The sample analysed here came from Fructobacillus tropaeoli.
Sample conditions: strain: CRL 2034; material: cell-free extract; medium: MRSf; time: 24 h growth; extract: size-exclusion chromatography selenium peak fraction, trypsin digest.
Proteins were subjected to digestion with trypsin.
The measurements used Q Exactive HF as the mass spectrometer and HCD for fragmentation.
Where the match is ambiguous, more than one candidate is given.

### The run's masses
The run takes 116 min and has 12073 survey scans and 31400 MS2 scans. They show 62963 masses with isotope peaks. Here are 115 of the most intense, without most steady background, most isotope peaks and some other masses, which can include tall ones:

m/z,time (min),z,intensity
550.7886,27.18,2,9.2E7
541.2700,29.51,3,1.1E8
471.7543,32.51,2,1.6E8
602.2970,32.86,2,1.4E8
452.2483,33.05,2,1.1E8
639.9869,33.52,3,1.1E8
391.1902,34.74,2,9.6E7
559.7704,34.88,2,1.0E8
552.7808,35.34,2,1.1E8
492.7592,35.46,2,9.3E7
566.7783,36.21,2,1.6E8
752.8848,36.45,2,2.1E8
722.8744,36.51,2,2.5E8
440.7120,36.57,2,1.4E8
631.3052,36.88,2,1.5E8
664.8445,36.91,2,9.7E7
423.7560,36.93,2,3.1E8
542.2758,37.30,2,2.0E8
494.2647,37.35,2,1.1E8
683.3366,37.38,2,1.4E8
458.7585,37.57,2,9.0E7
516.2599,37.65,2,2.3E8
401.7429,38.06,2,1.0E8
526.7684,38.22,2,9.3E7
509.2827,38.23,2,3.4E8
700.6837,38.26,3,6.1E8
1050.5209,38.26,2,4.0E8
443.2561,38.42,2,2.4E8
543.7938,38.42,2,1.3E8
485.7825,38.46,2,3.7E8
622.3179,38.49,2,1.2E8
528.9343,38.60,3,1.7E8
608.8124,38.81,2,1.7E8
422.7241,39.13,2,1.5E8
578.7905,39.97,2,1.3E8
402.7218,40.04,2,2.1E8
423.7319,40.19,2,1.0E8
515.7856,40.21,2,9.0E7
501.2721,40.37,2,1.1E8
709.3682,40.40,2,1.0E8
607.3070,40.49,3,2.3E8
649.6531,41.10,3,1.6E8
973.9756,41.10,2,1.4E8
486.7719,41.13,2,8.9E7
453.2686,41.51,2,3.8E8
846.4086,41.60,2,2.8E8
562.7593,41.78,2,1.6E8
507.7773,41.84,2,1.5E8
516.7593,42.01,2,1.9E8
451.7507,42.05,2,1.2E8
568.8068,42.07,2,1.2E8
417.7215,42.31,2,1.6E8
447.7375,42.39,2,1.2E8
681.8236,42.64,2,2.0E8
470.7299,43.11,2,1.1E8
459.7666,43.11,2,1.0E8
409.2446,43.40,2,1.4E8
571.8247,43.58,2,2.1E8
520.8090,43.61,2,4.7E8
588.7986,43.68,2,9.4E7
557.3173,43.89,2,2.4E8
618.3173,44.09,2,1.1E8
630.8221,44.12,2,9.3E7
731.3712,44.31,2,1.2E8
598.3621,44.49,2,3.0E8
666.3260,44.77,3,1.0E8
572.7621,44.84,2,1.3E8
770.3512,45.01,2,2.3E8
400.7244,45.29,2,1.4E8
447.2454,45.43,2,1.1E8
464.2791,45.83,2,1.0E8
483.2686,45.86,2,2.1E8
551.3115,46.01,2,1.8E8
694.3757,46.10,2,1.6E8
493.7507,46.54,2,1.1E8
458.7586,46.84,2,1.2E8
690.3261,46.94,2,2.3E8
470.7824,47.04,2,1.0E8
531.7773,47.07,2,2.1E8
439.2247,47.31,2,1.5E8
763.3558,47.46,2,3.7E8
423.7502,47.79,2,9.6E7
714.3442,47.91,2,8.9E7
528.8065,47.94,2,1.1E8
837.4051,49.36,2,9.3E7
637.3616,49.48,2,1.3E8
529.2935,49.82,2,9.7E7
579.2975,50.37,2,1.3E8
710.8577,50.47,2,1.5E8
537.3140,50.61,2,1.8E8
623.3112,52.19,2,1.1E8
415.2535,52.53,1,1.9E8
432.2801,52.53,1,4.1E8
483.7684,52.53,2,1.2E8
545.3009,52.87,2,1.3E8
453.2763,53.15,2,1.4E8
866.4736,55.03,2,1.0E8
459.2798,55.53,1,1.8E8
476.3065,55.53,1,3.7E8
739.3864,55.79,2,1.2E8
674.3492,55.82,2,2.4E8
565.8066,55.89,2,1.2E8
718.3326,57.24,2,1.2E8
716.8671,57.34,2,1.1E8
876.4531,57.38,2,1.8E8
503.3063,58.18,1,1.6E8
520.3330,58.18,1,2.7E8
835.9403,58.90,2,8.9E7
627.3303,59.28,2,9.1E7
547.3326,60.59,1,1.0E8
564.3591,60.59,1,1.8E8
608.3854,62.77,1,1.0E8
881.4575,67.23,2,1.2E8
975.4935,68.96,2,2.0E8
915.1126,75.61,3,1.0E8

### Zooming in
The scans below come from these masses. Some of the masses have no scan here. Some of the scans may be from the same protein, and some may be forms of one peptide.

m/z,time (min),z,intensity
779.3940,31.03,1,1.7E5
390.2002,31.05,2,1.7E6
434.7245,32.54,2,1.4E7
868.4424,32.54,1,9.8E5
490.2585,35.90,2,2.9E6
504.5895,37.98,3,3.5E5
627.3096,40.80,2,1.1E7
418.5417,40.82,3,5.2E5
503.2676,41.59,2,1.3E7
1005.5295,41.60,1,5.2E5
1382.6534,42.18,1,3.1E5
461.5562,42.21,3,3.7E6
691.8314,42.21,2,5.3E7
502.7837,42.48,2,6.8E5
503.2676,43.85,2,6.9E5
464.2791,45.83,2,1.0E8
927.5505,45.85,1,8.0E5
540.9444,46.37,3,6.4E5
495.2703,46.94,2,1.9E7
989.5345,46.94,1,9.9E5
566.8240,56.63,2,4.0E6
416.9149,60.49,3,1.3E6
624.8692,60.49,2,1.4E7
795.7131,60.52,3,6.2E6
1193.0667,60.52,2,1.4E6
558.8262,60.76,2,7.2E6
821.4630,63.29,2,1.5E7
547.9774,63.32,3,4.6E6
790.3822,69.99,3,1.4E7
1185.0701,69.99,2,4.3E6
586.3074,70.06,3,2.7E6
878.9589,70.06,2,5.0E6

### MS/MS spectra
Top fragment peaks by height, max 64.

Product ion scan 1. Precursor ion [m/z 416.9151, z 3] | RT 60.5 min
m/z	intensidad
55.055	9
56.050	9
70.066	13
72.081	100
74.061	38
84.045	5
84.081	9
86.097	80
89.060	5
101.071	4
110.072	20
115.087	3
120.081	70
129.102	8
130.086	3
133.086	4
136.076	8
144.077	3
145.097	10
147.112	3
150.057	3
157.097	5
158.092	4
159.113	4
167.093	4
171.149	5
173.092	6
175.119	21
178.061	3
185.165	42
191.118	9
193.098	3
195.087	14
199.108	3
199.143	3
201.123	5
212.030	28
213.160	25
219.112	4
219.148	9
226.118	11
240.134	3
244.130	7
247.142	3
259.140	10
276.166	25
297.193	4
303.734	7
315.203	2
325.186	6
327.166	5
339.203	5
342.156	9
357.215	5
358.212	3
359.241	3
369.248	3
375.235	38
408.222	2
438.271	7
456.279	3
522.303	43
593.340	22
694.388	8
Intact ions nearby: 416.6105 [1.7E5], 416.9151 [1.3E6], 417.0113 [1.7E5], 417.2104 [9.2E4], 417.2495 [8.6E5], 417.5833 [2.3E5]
Likeliest peptide: LVVGSVTAFVTR 0.99
Source protein: Universal stress protein UspA (FTRO_0040140, A0A3F3HEM5)
Identified fragments: y1 (175.119), y2 (276.166), y3 (375.235), y4 (522.303), y5 (593.340), y6 (694.388), b2 (213.160), b4 (369.248), b5 (456.279), y1-17 (158.092), y2-17 (259.140), y3-17 (358.212), b5-18 (438.271), a2 (185.165), int(VG-28) (129.102), int(TA-28) (145.097), int(VG) (157.097), int(VV-28) (171.149), int(TA) (173.092), int(AF-28) (191.118), int(VV) (199.143), int(VT) (201.123), int(AF) (219.112), int(FV-28) (219.148), int(VGS-18) (226.118), int(VGS) (244.130), int(FV) (247.142), immonium V (72.081), immonium T (74.061), immonium L/I (86.097), immonium F (120.081)

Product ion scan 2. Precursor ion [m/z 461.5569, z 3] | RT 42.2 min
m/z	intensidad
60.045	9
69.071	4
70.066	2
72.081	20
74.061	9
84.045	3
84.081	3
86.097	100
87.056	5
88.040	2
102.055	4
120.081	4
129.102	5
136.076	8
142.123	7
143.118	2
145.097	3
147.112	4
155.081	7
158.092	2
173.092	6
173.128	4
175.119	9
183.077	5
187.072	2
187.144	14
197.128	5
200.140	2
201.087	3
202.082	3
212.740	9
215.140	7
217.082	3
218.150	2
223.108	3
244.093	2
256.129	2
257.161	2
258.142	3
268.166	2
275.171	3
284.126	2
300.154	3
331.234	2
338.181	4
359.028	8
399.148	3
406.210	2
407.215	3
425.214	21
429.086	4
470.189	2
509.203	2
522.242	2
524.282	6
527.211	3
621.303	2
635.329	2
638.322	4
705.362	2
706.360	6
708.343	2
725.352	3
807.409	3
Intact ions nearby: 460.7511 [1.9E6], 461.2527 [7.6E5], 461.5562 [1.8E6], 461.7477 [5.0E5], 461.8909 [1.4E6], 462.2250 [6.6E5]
Likeliest peptide: EATDAGLSNVSYR 0.99
Source protein: Universal stress protein UspA (FTRO_0040140, A0A3F3HEM5)
Identified fragments: y1 (175.119), y2 (338.181), y3 (425.214), y4 (524.282), y5 (638.322), y6 (725.352), b2 (201.087), y1-17 (158.092), y5-17 (621.303), b2-18 (183.077), b3-18 (284.126), b4-18 (399.148), b5-18 (470.189), b6-18 (527.211), a1 (102.055), a2 (173.092), int(DA) (187.072), int(SN) (202.082), int(TD) (217.082), int(DAG) (244.093), int(GLS) (258.142), immonium S (60.045), immonium V (72.081), immonium T (74.061), immonium E-18 (84.045), immonium L/I (86.097), immonium N (87.056), immonium D (88.040), immonium Y (136.076)

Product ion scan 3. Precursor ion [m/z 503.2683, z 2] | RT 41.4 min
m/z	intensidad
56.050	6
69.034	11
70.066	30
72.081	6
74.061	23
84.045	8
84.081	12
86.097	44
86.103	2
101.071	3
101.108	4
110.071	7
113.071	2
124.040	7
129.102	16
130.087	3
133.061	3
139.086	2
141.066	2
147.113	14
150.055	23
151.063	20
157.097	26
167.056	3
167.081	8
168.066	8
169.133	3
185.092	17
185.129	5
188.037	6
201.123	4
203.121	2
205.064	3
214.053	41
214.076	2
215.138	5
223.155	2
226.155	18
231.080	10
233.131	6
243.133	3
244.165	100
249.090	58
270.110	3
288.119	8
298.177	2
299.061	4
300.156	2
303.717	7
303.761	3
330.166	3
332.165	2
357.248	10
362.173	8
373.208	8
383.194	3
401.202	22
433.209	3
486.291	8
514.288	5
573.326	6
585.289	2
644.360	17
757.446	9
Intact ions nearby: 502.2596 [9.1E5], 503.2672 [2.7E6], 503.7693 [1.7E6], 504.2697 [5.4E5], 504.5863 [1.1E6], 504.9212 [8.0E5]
Likeliest peptide: TM(+15.99)IATDIPK 0.99
Source protein: Universal stress protein UspA (FTRO_0040140, A0A3F3HEM5)
Identified fragments: y1 (147.113), y2 (244.165), y3 (357.248), y5 (573.326), y6 (644.360), y7 (757.446), b2 (249.090), b3 (362.173), b4 (433.209), y1-18 (129.102), y1-17 (130.087), y2-18 (226.155), b2-64 (185.092), b2-18 (231.080), b3-64 (298.177), b6-64 (585.289), a1 (74.061), int(IA) (185.129), int(ATD-18) (270.110), int(ATD) (288.119), int(TDI) (330.166), int(M(+15.99)IA) (332.165), int(IATD) (401.202), immonium P (70.066), immonium K-17 (84.081), immonium L/I (86.097), immonium K (101.108)

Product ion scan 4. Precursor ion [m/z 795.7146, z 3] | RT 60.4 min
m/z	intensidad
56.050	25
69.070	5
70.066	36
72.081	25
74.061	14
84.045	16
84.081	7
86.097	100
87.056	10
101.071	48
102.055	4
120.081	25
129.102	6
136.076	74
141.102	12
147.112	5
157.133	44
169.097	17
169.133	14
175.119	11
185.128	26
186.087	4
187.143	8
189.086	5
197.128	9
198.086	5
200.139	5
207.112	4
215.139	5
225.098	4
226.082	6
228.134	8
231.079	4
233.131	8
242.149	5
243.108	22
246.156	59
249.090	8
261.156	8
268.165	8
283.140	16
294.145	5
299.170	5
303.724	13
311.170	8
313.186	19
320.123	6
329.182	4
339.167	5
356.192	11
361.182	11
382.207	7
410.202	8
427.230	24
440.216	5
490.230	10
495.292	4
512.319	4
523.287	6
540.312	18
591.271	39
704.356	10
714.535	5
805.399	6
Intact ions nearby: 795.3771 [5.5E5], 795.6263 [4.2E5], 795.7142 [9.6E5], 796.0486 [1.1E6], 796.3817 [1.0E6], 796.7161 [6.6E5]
Likeliest peptide: AIQNITSFDNTM(+15.99)IDTITEDAR 0.99
Source protein: Universal stress protein UspA (FTRO_0040140, A0A3F3HEM5)
Identified fragments: y1 (175.119), y2 (246.156), y3 (361.182), y5 (591.271), y6 (704.356), y7 (805.399), b2 (185.128), b3 (313.186), b4 (427.230), b5 (540.312), b4-17 (410.202), b5-17 (523.287), a2 (157.133), a5 (512.319), int(IT-28) (187.143), int(TS) (189.086), int(IT-18) (197.128), int(NI-28) (200.139), int(IT) (215.139), int(NI) (228.134), int(TM(+15.99)-18) (231.079), int(IQ) (242.149), int(QN) (243.108), int(TM(+15.99)) (249.090), int(NIT-18) (311.170), int(NIT) (329.182), int(IQN) (356.192), immonium T (74.061), immonium E-18 (84.045), immonium L/I (86.097), immonium N (87.056), immonium Q (101.071), immonium E (102.055), immonium F (120.081)

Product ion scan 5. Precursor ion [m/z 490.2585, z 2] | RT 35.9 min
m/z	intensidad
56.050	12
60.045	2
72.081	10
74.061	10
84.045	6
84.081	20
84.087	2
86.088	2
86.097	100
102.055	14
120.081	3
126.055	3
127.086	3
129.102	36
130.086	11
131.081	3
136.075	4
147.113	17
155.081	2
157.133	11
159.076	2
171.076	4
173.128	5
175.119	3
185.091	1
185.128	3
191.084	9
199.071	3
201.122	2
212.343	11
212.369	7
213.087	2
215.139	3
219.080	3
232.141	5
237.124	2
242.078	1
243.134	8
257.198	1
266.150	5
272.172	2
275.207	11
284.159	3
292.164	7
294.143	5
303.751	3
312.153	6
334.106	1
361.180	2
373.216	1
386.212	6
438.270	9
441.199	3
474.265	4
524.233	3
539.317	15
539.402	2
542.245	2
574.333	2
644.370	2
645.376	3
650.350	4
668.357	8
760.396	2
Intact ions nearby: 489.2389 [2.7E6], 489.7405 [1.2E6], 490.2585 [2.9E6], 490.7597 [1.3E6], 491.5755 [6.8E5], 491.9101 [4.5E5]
Likeliest peptide: (-17.03)-QSLETYKK 0.99
Source protein: Universal stress protein UspA (FTRO_0040140, A0A3F3HEM5)
Identified fragments: y1 (147.113), y2 (275.207), y3 (438.270), y4 (539.317), y5 (668.357), b2 (199.071), b3 (312.153), b4 (441.199), b5 (542.245), y1-18 (129.102), y1-17 (130.086), y2-18 (257.198), y5-18 (650.350), b3-18 (294.143), b5-18 (524.233), a1 (84.045), a2 (171.076), a3 (284.159), int(SL-28) (173.128), int(SL) (201.122), int(LE-28) (215.139), int(LE) (243.134), int(YK) (292.164), immonium S (60.045), immonium T (74.061), immonium K-17 (84.081), immonium L/I (86.097), immonium E (102.055), immonium Y (136.075)

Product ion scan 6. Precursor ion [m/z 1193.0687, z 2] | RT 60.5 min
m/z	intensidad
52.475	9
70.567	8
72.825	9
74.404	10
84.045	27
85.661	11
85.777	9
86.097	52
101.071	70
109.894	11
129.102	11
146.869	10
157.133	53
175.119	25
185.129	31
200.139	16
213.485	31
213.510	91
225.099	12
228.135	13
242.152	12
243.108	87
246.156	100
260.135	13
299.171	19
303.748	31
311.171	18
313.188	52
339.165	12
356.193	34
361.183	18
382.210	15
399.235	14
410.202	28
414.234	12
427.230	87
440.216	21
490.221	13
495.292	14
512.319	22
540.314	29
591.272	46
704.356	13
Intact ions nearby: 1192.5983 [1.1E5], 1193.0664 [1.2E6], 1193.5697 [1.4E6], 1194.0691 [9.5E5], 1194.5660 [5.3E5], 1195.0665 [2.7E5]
The same neutral mass as scan 4, in a different charge state and at about the same time. Shared peaks include that scan's b3, b4, b5, y1, y2, y3, y5 and y6.
Likeliest peptide: AIQNITSFDNTM(+15.99)IDTITEDAR 0.99
Source protein: Universal stress protein UspA (FTRO_0040140, A0A3F3HEM5)
Identified fragments: y1 (175.119), y2 (246.156), y3 (361.183), y4 (490.221), y5 (591.272), y6 (704.356), b2 (185.129), b3 (313.188), b4 (427.230), b5 (540.314), b4-17 (410.202), a2 (157.133), a4 (399.235), a5 (512.319), int(NI-28) (200.139), int(NI) (228.135), int(IQ) (242.152), int(QN) (243.108), int(IQN) (356.193), immonium E-18 (84.045), immonium L/I (86.097), immonium Q (101.071)

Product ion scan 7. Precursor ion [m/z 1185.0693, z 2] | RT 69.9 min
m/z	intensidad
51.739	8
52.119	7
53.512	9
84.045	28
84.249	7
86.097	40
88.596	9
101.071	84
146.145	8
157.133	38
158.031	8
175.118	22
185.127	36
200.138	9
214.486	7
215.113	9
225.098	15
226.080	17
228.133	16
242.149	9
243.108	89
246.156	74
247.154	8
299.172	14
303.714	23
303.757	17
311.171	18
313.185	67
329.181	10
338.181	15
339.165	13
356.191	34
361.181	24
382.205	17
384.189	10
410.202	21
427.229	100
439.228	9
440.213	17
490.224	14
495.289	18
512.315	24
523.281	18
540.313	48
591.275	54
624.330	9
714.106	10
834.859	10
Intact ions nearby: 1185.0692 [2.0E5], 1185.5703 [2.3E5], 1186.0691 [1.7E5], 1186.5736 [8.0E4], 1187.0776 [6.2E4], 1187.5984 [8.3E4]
Relative to scan 4, this peptide measures about 16.00 Da lighter. Recurring here: scan 4's b2, b3, b4, b5, y1, y2, y3 and y5.
Likeliest peptide: AIQNITSFDNTMIDTITEDAR 0.90
Source protein: Universal stress protein UspA (FTRO_0040140, A0A3F3HEM5)
Identified fragments: y1 (175.118), y2 (246.156), y3 (361.181), y4 (490.224), y5 (591.275), b2 (185.127), b3 (313.185), b4 (427.229), b5 (540.313), b4-17 (410.202), b5-17 (523.281), b6-17 (624.330), a2 (157.133), a5 (512.315), int(NI-28) (200.138), int(QN-28) (215.113), int(NI) (228.133), int(IQ) (242.149), int(QN) (243.108), int(NIT-18) (311.171), int(NIT) (329.181), int(IQN) (356.191), immonium E-18 (84.045), immonium L/I (86.097), immonium Q (101.071)

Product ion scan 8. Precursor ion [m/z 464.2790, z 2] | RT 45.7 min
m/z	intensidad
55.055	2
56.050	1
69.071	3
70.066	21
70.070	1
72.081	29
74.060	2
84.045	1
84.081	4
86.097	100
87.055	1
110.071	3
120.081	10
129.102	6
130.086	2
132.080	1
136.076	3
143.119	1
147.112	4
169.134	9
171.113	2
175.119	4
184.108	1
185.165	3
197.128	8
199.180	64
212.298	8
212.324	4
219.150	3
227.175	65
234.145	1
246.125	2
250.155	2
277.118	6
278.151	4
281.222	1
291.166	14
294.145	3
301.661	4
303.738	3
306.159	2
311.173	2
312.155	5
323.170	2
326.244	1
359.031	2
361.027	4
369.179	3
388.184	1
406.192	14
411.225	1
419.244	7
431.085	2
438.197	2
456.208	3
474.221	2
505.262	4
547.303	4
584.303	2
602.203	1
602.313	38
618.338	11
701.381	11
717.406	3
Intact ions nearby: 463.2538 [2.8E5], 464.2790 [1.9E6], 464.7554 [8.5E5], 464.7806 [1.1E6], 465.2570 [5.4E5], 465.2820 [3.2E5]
Likeliest peptide: ILVPVDGSK 0.99
Source protein: Universal stress protein UspA (FTRO_0040140, A0A3F3HEM5)
Identified fragments: y1 (147.112), y2 (234.145), y3 (291.166), y4 (406.192), y5 (505.262), y6 (602.313), y6^2+ (301.661), y7 (701.381), b2 (227.175), b3 (326.244), y1-18 (129.102), y1-17 (130.086), y4-18 (388.184), y6-18 (584.303), a2 (199.180), int(VP-28) (169.134), int(VP) (197.128), int(PVD) (312.155), int(PVDG) (369.179), int(VPVD) (411.225), int(PVDGS) (456.208), immonium P (70.066), immonium V (72.081), immonium K-17 (84.081), immonium L/I (86.097)
Further peaks fit a co-eluting peptide: NPVAQIMR (2+, m/z 464.76): y1 (175.119), y2 (306.159), b3 (311.173), y3 (419.244), y4 (547.303), y5 (618.338), y6 (717.406)

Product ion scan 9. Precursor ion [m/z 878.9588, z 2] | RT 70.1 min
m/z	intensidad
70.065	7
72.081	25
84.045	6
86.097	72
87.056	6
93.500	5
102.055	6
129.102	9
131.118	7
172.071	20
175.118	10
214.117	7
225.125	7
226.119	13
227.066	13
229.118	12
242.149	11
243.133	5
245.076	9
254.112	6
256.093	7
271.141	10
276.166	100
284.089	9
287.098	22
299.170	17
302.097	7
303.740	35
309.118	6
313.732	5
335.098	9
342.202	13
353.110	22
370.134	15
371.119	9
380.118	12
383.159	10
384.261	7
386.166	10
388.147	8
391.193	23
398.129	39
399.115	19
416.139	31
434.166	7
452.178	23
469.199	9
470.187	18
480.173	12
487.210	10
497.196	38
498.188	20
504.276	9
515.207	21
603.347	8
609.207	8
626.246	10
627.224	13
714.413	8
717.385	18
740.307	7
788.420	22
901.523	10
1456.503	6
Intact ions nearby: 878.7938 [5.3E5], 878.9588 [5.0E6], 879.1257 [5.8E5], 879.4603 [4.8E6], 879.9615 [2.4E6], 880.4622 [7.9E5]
Likeliest peptide: EDGNVELVIANVIDTR 0.99
Source protein: Universal stress protein UspA (FTRO_0040140, A0A3F3HEM5)
Identified fragments: y1 (175.118), y2 (276.166), y3 (391.193), y4 (504.276), y5 (603.347), y6 (717.385), y7 (788.420), b2 (245.076), b3 (302.097), b4 (416.139), b5 (515.207), b2-18 (227.066), b3-18 (284.089), b4-18 (398.129), b4-17 (399.115), b5-18 (497.196), b6-17 (627.224), b7-17 (740.307), a1 (102.055), a4 (388.147), a5 (487.210), int(GN) (172.071), int(NV) (214.117), int(EL-18) (225.125), int(VE) (229.118), int(EL) (243.133), int(GNV) (271.141), int(DGN) (287.098), int(IAN) (299.170), int(VEL) (342.202), int(DGNV) (386.166), immonium V (72.081), immonium E-18 (84.045), immonium L/I (86.097), immonium N (87.056)

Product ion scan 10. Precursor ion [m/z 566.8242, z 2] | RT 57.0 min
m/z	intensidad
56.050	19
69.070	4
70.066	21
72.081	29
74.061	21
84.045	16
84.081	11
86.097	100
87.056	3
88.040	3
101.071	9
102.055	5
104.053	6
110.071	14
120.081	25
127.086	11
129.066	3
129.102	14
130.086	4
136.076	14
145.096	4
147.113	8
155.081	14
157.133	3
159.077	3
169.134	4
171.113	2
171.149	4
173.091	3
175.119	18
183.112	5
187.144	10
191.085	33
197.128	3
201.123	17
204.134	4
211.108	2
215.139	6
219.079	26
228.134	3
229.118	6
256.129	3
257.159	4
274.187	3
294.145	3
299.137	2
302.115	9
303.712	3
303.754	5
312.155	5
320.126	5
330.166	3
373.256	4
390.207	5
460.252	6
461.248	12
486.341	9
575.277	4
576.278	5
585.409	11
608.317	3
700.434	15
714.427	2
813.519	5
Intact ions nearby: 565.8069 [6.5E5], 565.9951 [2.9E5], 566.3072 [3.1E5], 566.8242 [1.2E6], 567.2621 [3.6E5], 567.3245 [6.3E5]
Likeliest peptide: M(+15.99)ATIDVLVVR 0.99
Source protein: Universal stress protein UspA (FTRO_0040140, A0A3F3HEM5)
Identified fragments: y1 (175.119), y2 (274.187), y3 (373.256), y4 (486.341), y5 (585.409), y6 (700.434), y7 (813.519), b2 (219.079), b3 (320.126), y2-17 (257.159), b2-64 (155.081), b3-64 (256.129), b3-18 (302.115), a2 (191.085), int(AT-28) (145.096), int(AT) (173.091), int(TI-28) (187.144), int(TI-18) (197.128), int(ID-28) (201.123), int(TI) (215.139), int(ID) (229.118), int(TID-18) (312.155), int(TID) (330.166), immonium V (72.081), immonium T (74.061), immonium L/I (86.097), immonium D (88.040), immonium M (104.053)

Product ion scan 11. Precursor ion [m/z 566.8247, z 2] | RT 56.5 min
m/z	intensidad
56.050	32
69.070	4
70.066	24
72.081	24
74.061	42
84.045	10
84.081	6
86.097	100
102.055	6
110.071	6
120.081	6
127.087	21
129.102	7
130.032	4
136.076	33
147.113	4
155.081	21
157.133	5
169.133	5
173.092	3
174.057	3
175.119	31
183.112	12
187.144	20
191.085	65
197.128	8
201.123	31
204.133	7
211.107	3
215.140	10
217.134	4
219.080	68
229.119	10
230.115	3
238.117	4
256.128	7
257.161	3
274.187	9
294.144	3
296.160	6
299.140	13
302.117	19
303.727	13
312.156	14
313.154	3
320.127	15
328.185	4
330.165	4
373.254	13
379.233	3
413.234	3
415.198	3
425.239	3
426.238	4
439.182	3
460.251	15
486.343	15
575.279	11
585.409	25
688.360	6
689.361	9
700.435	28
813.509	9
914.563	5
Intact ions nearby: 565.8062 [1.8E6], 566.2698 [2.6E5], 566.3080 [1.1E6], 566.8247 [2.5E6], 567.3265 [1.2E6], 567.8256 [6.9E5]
Same precursor as scan 10 and at about the same time. Shared peaks include that scan's b3, y1, y2, y3, y4, y5, y6 and y7.
Likeliest peptide: M(+15.99)ATIDVLVVR 0.99
Source protein: Universal stress protein UspA (FTRO_0040140, A0A3F3HEM5)
Identified fragments: y1 (175.119), y2 (274.187), y3 (373.254), y4 (486.343), y5 (585.409), y6 (700.435), y7 (813.509), y8 (914.563), b2 (219.080), b3 (320.127), y2-17 (257.161), b2-64 (155.081), b3-64 (256.128), b3-18 (302.117), b4-18 (415.198), a2 (191.085), int(AT) (173.092), int(TI-28) (187.144), int(TI-18) (197.128), int(TI) (215.140), int(IDV) (328.185), immonium V (72.081), immonium T (74.061), immonium L/I (86.097)
Further peaks fit a co-eluting peptide: EVTLIDGLDR (2+, m/z 565.81): b2 (229.119), b3 (330.165), y4 (460.251), y5 (575.279), y6 (688.360)

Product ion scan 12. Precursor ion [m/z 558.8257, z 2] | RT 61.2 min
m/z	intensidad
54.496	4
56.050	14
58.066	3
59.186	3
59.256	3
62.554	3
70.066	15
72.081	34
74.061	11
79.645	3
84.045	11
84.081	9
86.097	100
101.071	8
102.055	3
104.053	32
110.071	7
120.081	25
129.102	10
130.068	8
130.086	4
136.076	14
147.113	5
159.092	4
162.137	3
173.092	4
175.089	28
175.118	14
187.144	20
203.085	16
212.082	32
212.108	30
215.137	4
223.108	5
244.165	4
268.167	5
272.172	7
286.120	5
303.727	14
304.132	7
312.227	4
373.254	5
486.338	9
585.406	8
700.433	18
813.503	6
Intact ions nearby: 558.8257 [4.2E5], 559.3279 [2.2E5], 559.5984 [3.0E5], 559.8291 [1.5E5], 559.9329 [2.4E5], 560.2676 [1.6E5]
Against scan 10, the neutral mass is about 16.00 Da lighter. The peaks in common include that scan's y1, y3, y4, y5 and y6. Moved by the same mass: that scan's b2 to 203.085, b3 to 304.132.
Likeliest peptide: MATIDVLVVR 0.99
Source protein: Universal stress protein UspA (FTRO_0040140, A0A3F3HEM5)
Identified fragments: y1 (175.118), y3 (373.254), y4 (486.338), y5 (585.406), y6 (700.433), b2 (203.085), b3 (304.132), b3-18 (286.120), a2 (175.089), int(AT) (173.092), int(TI-28) (187.144), int(TI) (215.137), int(VLV) (312.227), immonium V (72.081), immonium T (74.061), immonium L/I (86.097), immonium M (104.053)

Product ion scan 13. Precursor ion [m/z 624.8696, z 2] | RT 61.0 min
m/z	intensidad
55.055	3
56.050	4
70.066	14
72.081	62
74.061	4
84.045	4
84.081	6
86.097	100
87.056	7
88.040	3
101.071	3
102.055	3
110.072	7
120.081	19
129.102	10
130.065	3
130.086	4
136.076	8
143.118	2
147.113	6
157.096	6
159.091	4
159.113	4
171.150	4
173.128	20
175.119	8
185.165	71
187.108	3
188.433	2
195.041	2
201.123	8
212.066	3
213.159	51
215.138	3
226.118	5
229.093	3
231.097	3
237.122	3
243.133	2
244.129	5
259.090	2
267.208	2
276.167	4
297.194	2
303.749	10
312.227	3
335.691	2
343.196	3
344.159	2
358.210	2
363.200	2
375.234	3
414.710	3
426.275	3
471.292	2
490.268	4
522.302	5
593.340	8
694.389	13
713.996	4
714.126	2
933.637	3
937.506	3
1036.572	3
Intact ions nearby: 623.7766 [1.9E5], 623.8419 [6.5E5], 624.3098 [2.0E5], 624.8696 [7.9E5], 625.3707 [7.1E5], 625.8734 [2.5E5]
Same neutral mass as scan 1, at another charge and at about the same time. Recurring here: that scan's b2, y1, y2, y3, y4, y5 and y6.
Likeliest peptide: LVVGSVTAFVTR 0.99
Source protein: Universal stress protein UspA (FTRO_0040140, A0A3F3HEM5)
Identified fragments: y1 (175.119), y2 (276.167), y3 (375.234), y4 (522.302), y5 (593.340), y6 (694.389), y9 (937.506), y10 (1036.572), b2 (213.159), b3 (312.227), y3-17 (358.210), a2 (185.165), int(VG-28) (129.102), int(VG) (157.096), int(SV-28) (159.113), int(VT-28) (173.128), int(SV) (187.108), int(VT) (201.123), int(VGS-18) (226.118), int(VGS) (244.129), int(VVGS) (343.196), immonium V (72.081), immonium T (74.061), immonium L/I (86.097), immonium F (120.081)

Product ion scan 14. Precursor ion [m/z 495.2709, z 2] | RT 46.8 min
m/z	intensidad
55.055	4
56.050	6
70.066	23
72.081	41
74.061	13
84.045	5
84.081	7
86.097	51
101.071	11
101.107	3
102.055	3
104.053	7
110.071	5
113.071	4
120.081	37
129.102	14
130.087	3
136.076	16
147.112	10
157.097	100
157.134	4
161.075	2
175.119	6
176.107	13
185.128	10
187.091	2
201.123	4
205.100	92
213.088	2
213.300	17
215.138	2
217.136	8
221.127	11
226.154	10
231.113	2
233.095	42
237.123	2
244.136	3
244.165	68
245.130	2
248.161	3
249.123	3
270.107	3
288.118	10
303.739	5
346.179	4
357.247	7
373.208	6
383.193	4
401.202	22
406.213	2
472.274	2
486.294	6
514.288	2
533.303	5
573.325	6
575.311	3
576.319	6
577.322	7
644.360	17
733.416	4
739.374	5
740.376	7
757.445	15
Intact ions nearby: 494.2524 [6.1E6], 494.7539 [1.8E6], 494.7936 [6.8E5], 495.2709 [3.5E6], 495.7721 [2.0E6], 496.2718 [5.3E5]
Relative to scan 3, the neutral mass is about 15.99 Da lighter. Shared peaks include scan 3's y1, y2, y3, y5, y6 and y7. Moved by the same mass: scan 3's b2 to 233.095, b3 to 346.179.
Likeliest peptide: TMIATDIPK 0.99
Source protein: Universal stress protein UspA (FTRO_0040140, A0A3F3HEM5)
Identified fragments: y1 (147.112), y2 (244.165), y3 (357.247), y4 (472.274), y5 (573.325), y6 (644.360), y7 (757.445), b2 (233.095), b3 (346.179), y1-18 (129.102), y1-17 (130.087), y2-18 (226.154), a1 (74.061), a2 (205.100), int(IA-28) (157.134), int(IA) (185.128), int(MI-28) (217.136), int(MI) (245.130), int(ATD-18) (270.107), int(ATD) (288.118), int(IATD) (401.202), immonium P (70.066), immonium K-17 (84.081), immonium L/I (86.097), immonium K (101.107), immonium M (104.053)

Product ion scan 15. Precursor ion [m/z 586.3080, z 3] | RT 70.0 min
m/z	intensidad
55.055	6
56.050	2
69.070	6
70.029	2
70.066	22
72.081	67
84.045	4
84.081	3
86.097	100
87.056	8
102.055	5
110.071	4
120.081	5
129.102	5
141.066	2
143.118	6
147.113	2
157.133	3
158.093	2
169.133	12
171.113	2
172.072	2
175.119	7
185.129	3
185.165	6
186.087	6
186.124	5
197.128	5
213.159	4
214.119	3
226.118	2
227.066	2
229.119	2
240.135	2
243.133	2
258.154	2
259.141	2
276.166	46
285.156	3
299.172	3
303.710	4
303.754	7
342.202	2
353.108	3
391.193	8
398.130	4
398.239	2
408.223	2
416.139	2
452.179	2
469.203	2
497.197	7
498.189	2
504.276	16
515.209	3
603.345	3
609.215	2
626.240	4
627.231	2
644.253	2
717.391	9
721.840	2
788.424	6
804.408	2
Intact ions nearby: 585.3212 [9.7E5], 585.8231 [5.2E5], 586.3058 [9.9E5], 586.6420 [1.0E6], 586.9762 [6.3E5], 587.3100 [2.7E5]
Same neutral mass as scan 9, in a different charge state and at about the same time. Shared peaks include that scan's b5, y1, y2, y3, y4, y5, y6 and y7.
Likeliest peptide: EDGNVELVIANVIDTR 0.99
Source protein: Universal stress protein UspA (FTRO_0040140, A0A3F3HEM5)
Identified fragments: y1 (175.119), y2 (276.166), y3 (391.193), y4 (504.276), y5 (603.345), y6 (717.391), y7 (788.424), b4 (416.139), b5 (515.209), b6 (644.253), y1-17 (158.093), y2-18 (258.154), y2-17 (259.141), b2-18 (227.066), b4-18 (398.130), b5-18 (497.197), b6-18 (626.240), b6-17 (627.231), a1 (102.055), int(IA-28) (157.133), int(GN) (172.072), int(IA) (185.129), int(LV-28) (185.165), int(AN) (186.087), int(NV-28) (186.124), int(LV) (213.159), int(NV) (214.119), int(VE) (229.119), int(EL) (243.133), int(ANV) (285.156), int(IAN) (299.172), int(VEL) (342.202), int(VIAN) (398.239), immonium V (72.081), immonium E-18 (84.045), immonium L/I (86.097), immonium N (87.056)

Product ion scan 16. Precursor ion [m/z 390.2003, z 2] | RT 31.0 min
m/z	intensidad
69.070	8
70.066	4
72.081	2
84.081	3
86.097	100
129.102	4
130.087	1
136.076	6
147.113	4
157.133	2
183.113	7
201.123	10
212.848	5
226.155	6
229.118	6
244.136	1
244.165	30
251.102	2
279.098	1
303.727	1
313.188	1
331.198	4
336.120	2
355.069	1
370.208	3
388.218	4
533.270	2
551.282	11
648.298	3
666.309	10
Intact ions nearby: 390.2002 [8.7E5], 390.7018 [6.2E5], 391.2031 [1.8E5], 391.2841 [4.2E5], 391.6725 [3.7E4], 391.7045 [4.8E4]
Likeliest peptide: IDYGSPK 0.99
Source protein: Universal stress protein UspA (FTRO_0040140, A0A3F3HEM5)
Identified fragments: y1 (147.113), y2 (244.165), y3 (331.198), y4 (388.218), y5 (551.282), y6 (666.309), b2 (229.118), y1-18 (129.102), y1-17 (130.087), y2-18 (226.155), y3-18 (313.188), y4-18 (370.208), y5-18 (533.270), y6-18 (648.298), a2 (201.123), int(DY-28) (251.102), int(DY) (279.098), int(DYG) (336.120), immonium P (70.066), immonium K-17 (84.081), immonium L/I (86.097), immonium Y (136.076)

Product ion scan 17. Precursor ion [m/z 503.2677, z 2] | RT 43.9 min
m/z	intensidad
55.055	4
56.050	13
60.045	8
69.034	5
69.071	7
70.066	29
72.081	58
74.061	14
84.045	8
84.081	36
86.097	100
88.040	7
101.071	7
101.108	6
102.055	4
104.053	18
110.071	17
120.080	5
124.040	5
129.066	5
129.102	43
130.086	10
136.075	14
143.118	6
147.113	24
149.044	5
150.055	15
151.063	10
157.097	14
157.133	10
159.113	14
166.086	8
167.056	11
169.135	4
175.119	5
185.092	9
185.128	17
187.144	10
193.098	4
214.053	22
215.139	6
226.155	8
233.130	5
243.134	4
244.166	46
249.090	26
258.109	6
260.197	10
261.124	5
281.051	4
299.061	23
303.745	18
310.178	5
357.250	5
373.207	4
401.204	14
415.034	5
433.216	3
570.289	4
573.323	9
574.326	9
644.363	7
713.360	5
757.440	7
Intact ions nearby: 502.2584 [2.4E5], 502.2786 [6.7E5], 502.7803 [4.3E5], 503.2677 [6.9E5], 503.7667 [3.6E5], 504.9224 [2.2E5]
The same precursor as scan 3, but 2 min later. Shared peaks include that scan's b2, b4, y1, y2, y3, y5, y6 and y7.
Likeliest peptide: TM(+15.99)IATDIPK 0.99
Source protein: Universal stress protein UspA (FTRO_0040140, A0A3F3HEM5)
Identified fragments: y1 (147.113), y2 (244.166), y3 (357.250), y5 (573.323), y6 (644.363), y7 (757.440), b2 (249.090), b4 (433.216), y1-18 (129.102), y1-17 (130.086), y2-18 (226.155), b2-64 (185.092), a1 (74.061), int(IATD) (401.204), immonium P (70.066), immonium K-17 (84.081), immonium L/I (86.097), immonium D (88.040), immonium K (101.108), immonium M (104.053)

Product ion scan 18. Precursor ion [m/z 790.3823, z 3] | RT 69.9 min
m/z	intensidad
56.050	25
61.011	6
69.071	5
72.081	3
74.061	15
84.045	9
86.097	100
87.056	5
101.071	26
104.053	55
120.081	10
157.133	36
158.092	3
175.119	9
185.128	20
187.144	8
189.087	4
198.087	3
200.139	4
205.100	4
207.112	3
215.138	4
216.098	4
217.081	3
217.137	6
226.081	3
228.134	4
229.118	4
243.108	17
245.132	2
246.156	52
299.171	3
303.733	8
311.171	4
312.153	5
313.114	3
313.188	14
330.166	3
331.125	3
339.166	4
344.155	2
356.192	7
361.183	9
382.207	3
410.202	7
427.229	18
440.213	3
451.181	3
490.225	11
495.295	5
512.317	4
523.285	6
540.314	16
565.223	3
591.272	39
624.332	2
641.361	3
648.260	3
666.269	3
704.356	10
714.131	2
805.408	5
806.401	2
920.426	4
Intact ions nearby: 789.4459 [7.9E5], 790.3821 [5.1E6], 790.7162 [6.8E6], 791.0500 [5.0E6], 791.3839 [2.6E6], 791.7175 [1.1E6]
The same neutral mass as scan 7, at another charge and at about the same time. Shared peaks include that scan's b3, b4, b5, y1, y2, y3, y4 and y5.
Likeliest peptide: AIQNITSFDNTMIDTITEDAR 0.99
Source protein: Universal stress protein UspA (FTRO_0040140, A0A3F3HEM5)
Identified fragments: y1 (175.119), y2 (246.156), y3 (361.183), y4 (490.225), y5 (591.272), y6 (704.356), y7 (805.408), y8 (920.426), b2 (185.128), b3 (313.188), b4 (427.229), b5 (540.314), b6 (641.361), y1-17 (158.092), y3-17 (344.155), b4-17 (410.202), b5-17 (523.285), b6-17 (624.332), a2 (157.133), a5 (512.317), int(IT-28) (187.144), int(TS) (189.087), int(NT-18) (198.087), int(NI-28) (200.139), int(IT) (215.138), int(NT) (216.098), int(DT) (217.081), int(MI-28) (217.137), int(NI) (228.134), int(ID) (229.118), int(QN) (243.108), int(MI) (245.132), int(IDT-18) (312.153), int(DNT-18) (313.114), int(IDT) (330.166), int(DNT) (331.125), int(IQN) (356.192), int(TSFD) (451.181), immonium T (74.061), immonium E-18 (84.045), immonium L/I (86.097), immonium N (87.056), immonium Q (101.071), immonium M (104.053), immonium F (120.081)

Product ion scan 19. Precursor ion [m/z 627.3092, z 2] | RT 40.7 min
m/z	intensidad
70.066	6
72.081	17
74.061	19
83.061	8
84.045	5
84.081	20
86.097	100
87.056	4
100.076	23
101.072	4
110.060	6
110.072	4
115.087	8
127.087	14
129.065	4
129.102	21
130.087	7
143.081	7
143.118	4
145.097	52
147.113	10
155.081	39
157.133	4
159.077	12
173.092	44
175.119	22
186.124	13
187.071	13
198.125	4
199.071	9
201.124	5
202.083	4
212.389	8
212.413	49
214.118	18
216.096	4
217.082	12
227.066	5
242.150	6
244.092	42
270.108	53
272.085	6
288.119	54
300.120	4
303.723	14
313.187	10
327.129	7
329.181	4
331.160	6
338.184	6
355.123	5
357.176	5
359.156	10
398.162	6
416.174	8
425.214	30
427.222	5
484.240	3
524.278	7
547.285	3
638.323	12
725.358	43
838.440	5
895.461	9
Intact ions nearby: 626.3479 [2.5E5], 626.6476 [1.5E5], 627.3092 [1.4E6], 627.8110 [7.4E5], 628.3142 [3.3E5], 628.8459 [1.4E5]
Compared with scan 2, this peptide measures about 129.05 Da lighter. Recurring here: that scan's y1, y2, y3, y4, y5 and y6.
Likeliest peptide: ATDAGLSNVSYR 0.99
Source protein: Universal stress protein UspA (FTRO_0040140, A0A3F3HEM5)
Identified fragments: y1 (175.119), y2 (338.184), y3 (425.214), y4 (524.278), y5 (638.323), y6 (725.358), y7 (838.440), y8 (895.461), b2 (173.092), b3 (288.119), b4 (359.156), b5 (416.174), b2-18 (155.081), b3-18 (270.108), b5-18 (398.162), a2 (145.097), a4 (331.160), int(AG-28) (101.072), int(AG) (129.065), int(DA-28) (159.077), int(NV-28) (186.124), int(DA) (187.071), int(TD-18) (199.071), int(LS) (201.124), int(SN) (202.083), int(NV) (214.118), int(TD) (217.082), int(AGL) (242.150), int(DAG) (244.092), int(AGLS) (329.181), int(DAGL) (357.176), immonium V (72.081), immonium T (74.061), immonium L/I (86.097), immonium N (87.056)

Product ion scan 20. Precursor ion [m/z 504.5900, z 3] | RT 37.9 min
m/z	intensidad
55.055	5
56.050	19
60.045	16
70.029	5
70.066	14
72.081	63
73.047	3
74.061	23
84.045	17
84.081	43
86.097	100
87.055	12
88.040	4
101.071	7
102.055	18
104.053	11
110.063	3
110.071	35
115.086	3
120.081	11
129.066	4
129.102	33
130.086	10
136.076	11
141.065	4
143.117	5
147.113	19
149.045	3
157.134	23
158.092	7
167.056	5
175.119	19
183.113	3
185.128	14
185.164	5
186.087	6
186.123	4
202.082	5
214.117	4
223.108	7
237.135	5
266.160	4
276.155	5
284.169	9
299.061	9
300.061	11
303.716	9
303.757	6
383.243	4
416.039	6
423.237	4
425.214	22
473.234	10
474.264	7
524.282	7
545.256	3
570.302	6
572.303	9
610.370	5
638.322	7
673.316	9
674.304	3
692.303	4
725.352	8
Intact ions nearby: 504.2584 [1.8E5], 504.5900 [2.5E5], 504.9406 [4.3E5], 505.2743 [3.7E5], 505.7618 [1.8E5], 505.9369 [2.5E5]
Likeliest peptide: KEATDAGLSNVSYR via the M+1 peak 0.95
Source protein: Universal stress protein UspA (FTRO_0040140, A0A3F3HEM5)
Identified fragments: y1 (175.119), y3 (425.214), y4 (524.282), y5 (638.322), y6 (725.352), b5 (545.256), b7 (673.316), y1-17 (158.092), immonium S (60.045), immonium V (72.081), immonium T (74.061), immonium E-18 (84.045), immonium K-17 (84.081), immonium L/I (86.097), immonium N (87.055), immonium D (88.040), immonium E (102.055), immonium Y (136.076)

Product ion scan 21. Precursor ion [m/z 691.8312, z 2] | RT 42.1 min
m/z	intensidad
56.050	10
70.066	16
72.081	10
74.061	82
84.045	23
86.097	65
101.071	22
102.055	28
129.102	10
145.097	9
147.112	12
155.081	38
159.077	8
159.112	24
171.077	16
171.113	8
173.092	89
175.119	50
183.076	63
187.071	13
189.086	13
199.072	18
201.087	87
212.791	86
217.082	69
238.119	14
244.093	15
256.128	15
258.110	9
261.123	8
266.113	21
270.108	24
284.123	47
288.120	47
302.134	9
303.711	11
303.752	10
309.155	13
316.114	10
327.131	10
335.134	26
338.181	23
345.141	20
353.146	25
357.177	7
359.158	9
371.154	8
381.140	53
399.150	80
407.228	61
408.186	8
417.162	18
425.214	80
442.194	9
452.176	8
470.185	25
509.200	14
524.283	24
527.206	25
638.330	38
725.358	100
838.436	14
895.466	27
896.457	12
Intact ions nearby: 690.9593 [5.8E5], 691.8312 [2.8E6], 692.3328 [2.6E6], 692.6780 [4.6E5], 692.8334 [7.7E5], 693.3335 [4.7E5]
The same neutral mass as scan 2, in a different charge state and at about the same time. The peaks in common include scan 2's b2, y1, y2, y3, y4, y5 and y6.
Likeliest peptide: EATDAGLSNVSYR 0.99
Source protein: Universal stress protein UspA (FTRO_0040140, A0A3F3HEM5)
Identified fragments: y1 (175.119), y2 (338.181), y3 (425.214), y4 (524.283), y5 (638.330), y6 (725.358), y7 (838.436), y8 (895.466), b2 (201.087), b3 (302.134), b4 (417.162), y3-17 (408.186), b2-18 (183.076), b3-18 (284.123), b4-18 (399.150), b5-18 (470.185), b6-18 (527.206), a1 (102.055), a2 (173.092), int(DA-28) (159.077), int(GL) (171.113), int(DA) (187.071), int(TD-28) (189.086), int(TD-18) (199.072), int(TD) (217.082), int(DAG) (244.093), int(ATD-18) (270.108), int(ATD) (288.120), int(TDAG) (345.141), int(DAGL) (357.177), int(ATDA) (359.158), immonium V (72.081), immonium T (74.061), immonium E-18 (84.045), immonium L/I (86.097)

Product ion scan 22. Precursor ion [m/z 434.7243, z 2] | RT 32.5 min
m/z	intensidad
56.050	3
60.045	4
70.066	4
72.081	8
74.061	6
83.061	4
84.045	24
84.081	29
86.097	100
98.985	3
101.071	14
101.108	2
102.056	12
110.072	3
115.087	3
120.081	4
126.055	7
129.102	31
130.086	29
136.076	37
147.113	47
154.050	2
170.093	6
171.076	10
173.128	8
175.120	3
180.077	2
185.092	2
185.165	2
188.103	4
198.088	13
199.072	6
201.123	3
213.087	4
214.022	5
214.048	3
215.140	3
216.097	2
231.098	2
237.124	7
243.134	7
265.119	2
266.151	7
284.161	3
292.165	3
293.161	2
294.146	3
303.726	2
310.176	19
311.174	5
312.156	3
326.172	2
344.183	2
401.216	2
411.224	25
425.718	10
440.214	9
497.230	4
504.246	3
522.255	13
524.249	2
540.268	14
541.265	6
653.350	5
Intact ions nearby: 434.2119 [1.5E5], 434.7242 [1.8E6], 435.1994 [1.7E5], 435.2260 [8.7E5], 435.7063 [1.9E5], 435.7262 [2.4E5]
Likeliest peptide: QSLETYK 0.99
Source protein: Universal stress protein UspA (FTRO_0040140, A0A3F3HEM5)
Identified fragments: y1 (147.113), y2 (310.176), y3 (411.224), y4 (540.268), y5 (653.350), b2 (216.097), y1-18 (129.102), y1-17 (130.086), y2-18 (292.165), y4-18 (522.255), b2-18 (198.088), b2-17 (199.072), b3-18 (311.174), b3-17 (312.156), b4-18 (440.214), b5-18 (541.265), a1 (101.071), a2 (188.103), precursor-18^2+ (425.718), int(SL-28) (173.128), int(SL) (201.123), int(ET-18) (213.087), int(LE-28) (215.140), int(ET) (231.098), int(TY-28) (237.124), int(LE) (243.134), int(TY) (265.119), int(LET-18) (326.172), int(LET) (344.183), immonium S (60.045), immonium T (74.061), immonium E-18 (84.045), immonium K-17 (84.081), immonium L/I (86.097), immonium K (101.108), immonium E (102.056), immonium Y (136.076)

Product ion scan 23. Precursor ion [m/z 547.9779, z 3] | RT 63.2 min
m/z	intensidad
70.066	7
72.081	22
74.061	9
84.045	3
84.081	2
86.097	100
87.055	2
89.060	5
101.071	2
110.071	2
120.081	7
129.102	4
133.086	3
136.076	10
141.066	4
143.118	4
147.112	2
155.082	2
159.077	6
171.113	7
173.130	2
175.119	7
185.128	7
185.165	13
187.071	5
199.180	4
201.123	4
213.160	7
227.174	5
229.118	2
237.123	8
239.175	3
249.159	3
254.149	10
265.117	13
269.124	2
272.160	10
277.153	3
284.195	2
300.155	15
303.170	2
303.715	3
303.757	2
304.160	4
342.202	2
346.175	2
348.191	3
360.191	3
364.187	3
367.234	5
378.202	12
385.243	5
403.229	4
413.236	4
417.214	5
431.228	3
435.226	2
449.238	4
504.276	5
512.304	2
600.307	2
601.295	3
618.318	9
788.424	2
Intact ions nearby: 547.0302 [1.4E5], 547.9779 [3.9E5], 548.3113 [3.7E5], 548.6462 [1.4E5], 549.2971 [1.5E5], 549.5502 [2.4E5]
Likeliest peptide: ADLIVIGATGLNTVER 0.99
Source protein: Universal stress protein UspA (FTRO_0040140, A0A3F3HEM5)
Identified fragments: y1 (175.119), y2 (304.160), y3 (403.229), y4 (504.276), y5 (618.318), y7 (788.424), b2 (187.071), b3 (300.155), b4 (413.236), b5 (512.304), y5-18 (600.307), y5-17 (601.295), a2 (159.077), a3 (272.160), a4 (385.243), int(IG-28) (143.118), int(IG) (171.113), int(TV-28) (173.130), int(IV-28) (185.165), int(LI-28) (199.180), int(TV) (201.123), int(IV) (213.160), int(LI) (227.174), int(DL) (229.118), int(DLI) (342.202), immonium V (72.081), immonium T (74.061), immonium E-18 (84.045), immonium L/I (86.097), immonium N (87.055)

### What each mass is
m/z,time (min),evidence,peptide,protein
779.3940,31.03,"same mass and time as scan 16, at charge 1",IDYGSPK,Universal stress protein UspA (A0A3F3HEM5)
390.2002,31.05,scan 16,IDYGSPK,Universal stress protein UspA (A0A3F3HEM5)
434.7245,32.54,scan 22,QSLETYK,Universal stress protein UspA (A0A3F3HEM5)
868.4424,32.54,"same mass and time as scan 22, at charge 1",QSLETYK,Universal stress protein UspA (A0A3F3HEM5)
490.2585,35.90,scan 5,(-17.03)-QSLETYKK,Universal stress protein UspA (A0A3F3HEM5)
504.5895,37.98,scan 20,KEATDAGLSNVSYR via the M+1 peak,Universal stress protein UspA (A0A3F3HEM5)
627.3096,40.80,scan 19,ATDAGLSNVSYR,Universal stress protein UspA (A0A3F3HEM5)
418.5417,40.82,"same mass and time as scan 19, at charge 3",ATDAGLSNVSYR,Universal stress protein UspA (A0A3F3HEM5)
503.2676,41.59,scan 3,TM(+15.99)IATDIPK,Universal stress protein UspA (A0A3F3HEM5)
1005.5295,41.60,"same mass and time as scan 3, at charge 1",TM(+15.99)IATDIPK,Universal stress protein UspA (A0A3F3HEM5)
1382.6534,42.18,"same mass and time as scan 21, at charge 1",EATDAGLSNVSYR,Universal stress protein UspA (A0A3F3HEM5)
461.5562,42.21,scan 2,EATDAGLSNVSYR,Universal stress protein UspA (A0A3F3HEM5)
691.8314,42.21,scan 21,EATDAGLSNVSYR,Universal stress protein UspA (A0A3F3HEM5)
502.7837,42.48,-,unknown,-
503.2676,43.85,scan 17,TM(+15.99)IATDIPK,Universal stress protein UspA (A0A3F3HEM5)
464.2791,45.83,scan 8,ILVPVDGSK,Universal stress protein UspA (A0A3F3HEM5)
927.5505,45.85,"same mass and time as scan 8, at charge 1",ILVPVDGSK,Universal stress protein UspA (A0A3F3HEM5)
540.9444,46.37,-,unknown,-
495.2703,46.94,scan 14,TMIATDIPK,Universal stress protein UspA (A0A3F3HEM5)
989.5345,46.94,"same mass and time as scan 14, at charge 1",TMIATDIPK,Universal stress protein UspA (A0A3F3HEM5)
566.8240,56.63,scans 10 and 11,M(+15.99)ATIDVLVVR,Universal stress protein UspA (A0A3F3HEM5)
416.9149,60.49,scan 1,LVVGSVTAFVTR,Universal stress protein UspA (A0A3F3HEM5)
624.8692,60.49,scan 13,LVVGSVTAFVTR,Universal stress protein UspA (A0A3F3HEM5)
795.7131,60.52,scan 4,AIQNITSFDNTM(+15.99)IDTITEDAR,Universal stress protein UspA (A0A3F3HEM5)
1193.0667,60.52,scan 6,AIQNITSFDNTM(+15.99)IDTITEDAR,Universal stress protein UspA (A0A3F3HEM5)
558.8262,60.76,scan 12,MATIDVLVVR,Universal stress protein UspA (A0A3F3HEM5)
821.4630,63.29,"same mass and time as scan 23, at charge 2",ADLIVIGATGLNTVER,Universal stress protein UspA (A0A3F3HEM5)
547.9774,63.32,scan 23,ADLIVIGATGLNTVER,Universal stress protein UspA (A0A3F3HEM5)
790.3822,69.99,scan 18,AIQNITSFDNTMIDTITEDAR,Universal stress protein UspA (A0A3F3HEM5)
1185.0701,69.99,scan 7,AIQNITSFDNTMIDTITEDAR,Universal stress protein UspA (A0A3F3HEM5)
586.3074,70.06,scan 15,EDGNVELVIANVIDTR,Universal stress protein UspA (A0A3F3HEM5)
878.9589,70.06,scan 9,EDGNVELVIANVIDTR,Universal stress protein UspA (A0A3F3HEM5)

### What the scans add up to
- Scans 1, 2, 3, 4, 5, 6, 7, 8, 9, 10, 11, 12, 13, 14, 15, 16, 17, 18, 19, 20, 21, 22 and 23: 13 peptides of Universal stress protein UspA (FTRO_0040140, A0A3F3HEM5). These scans cover residues 8-16, 31-104 and 108-145 of its 152 residues.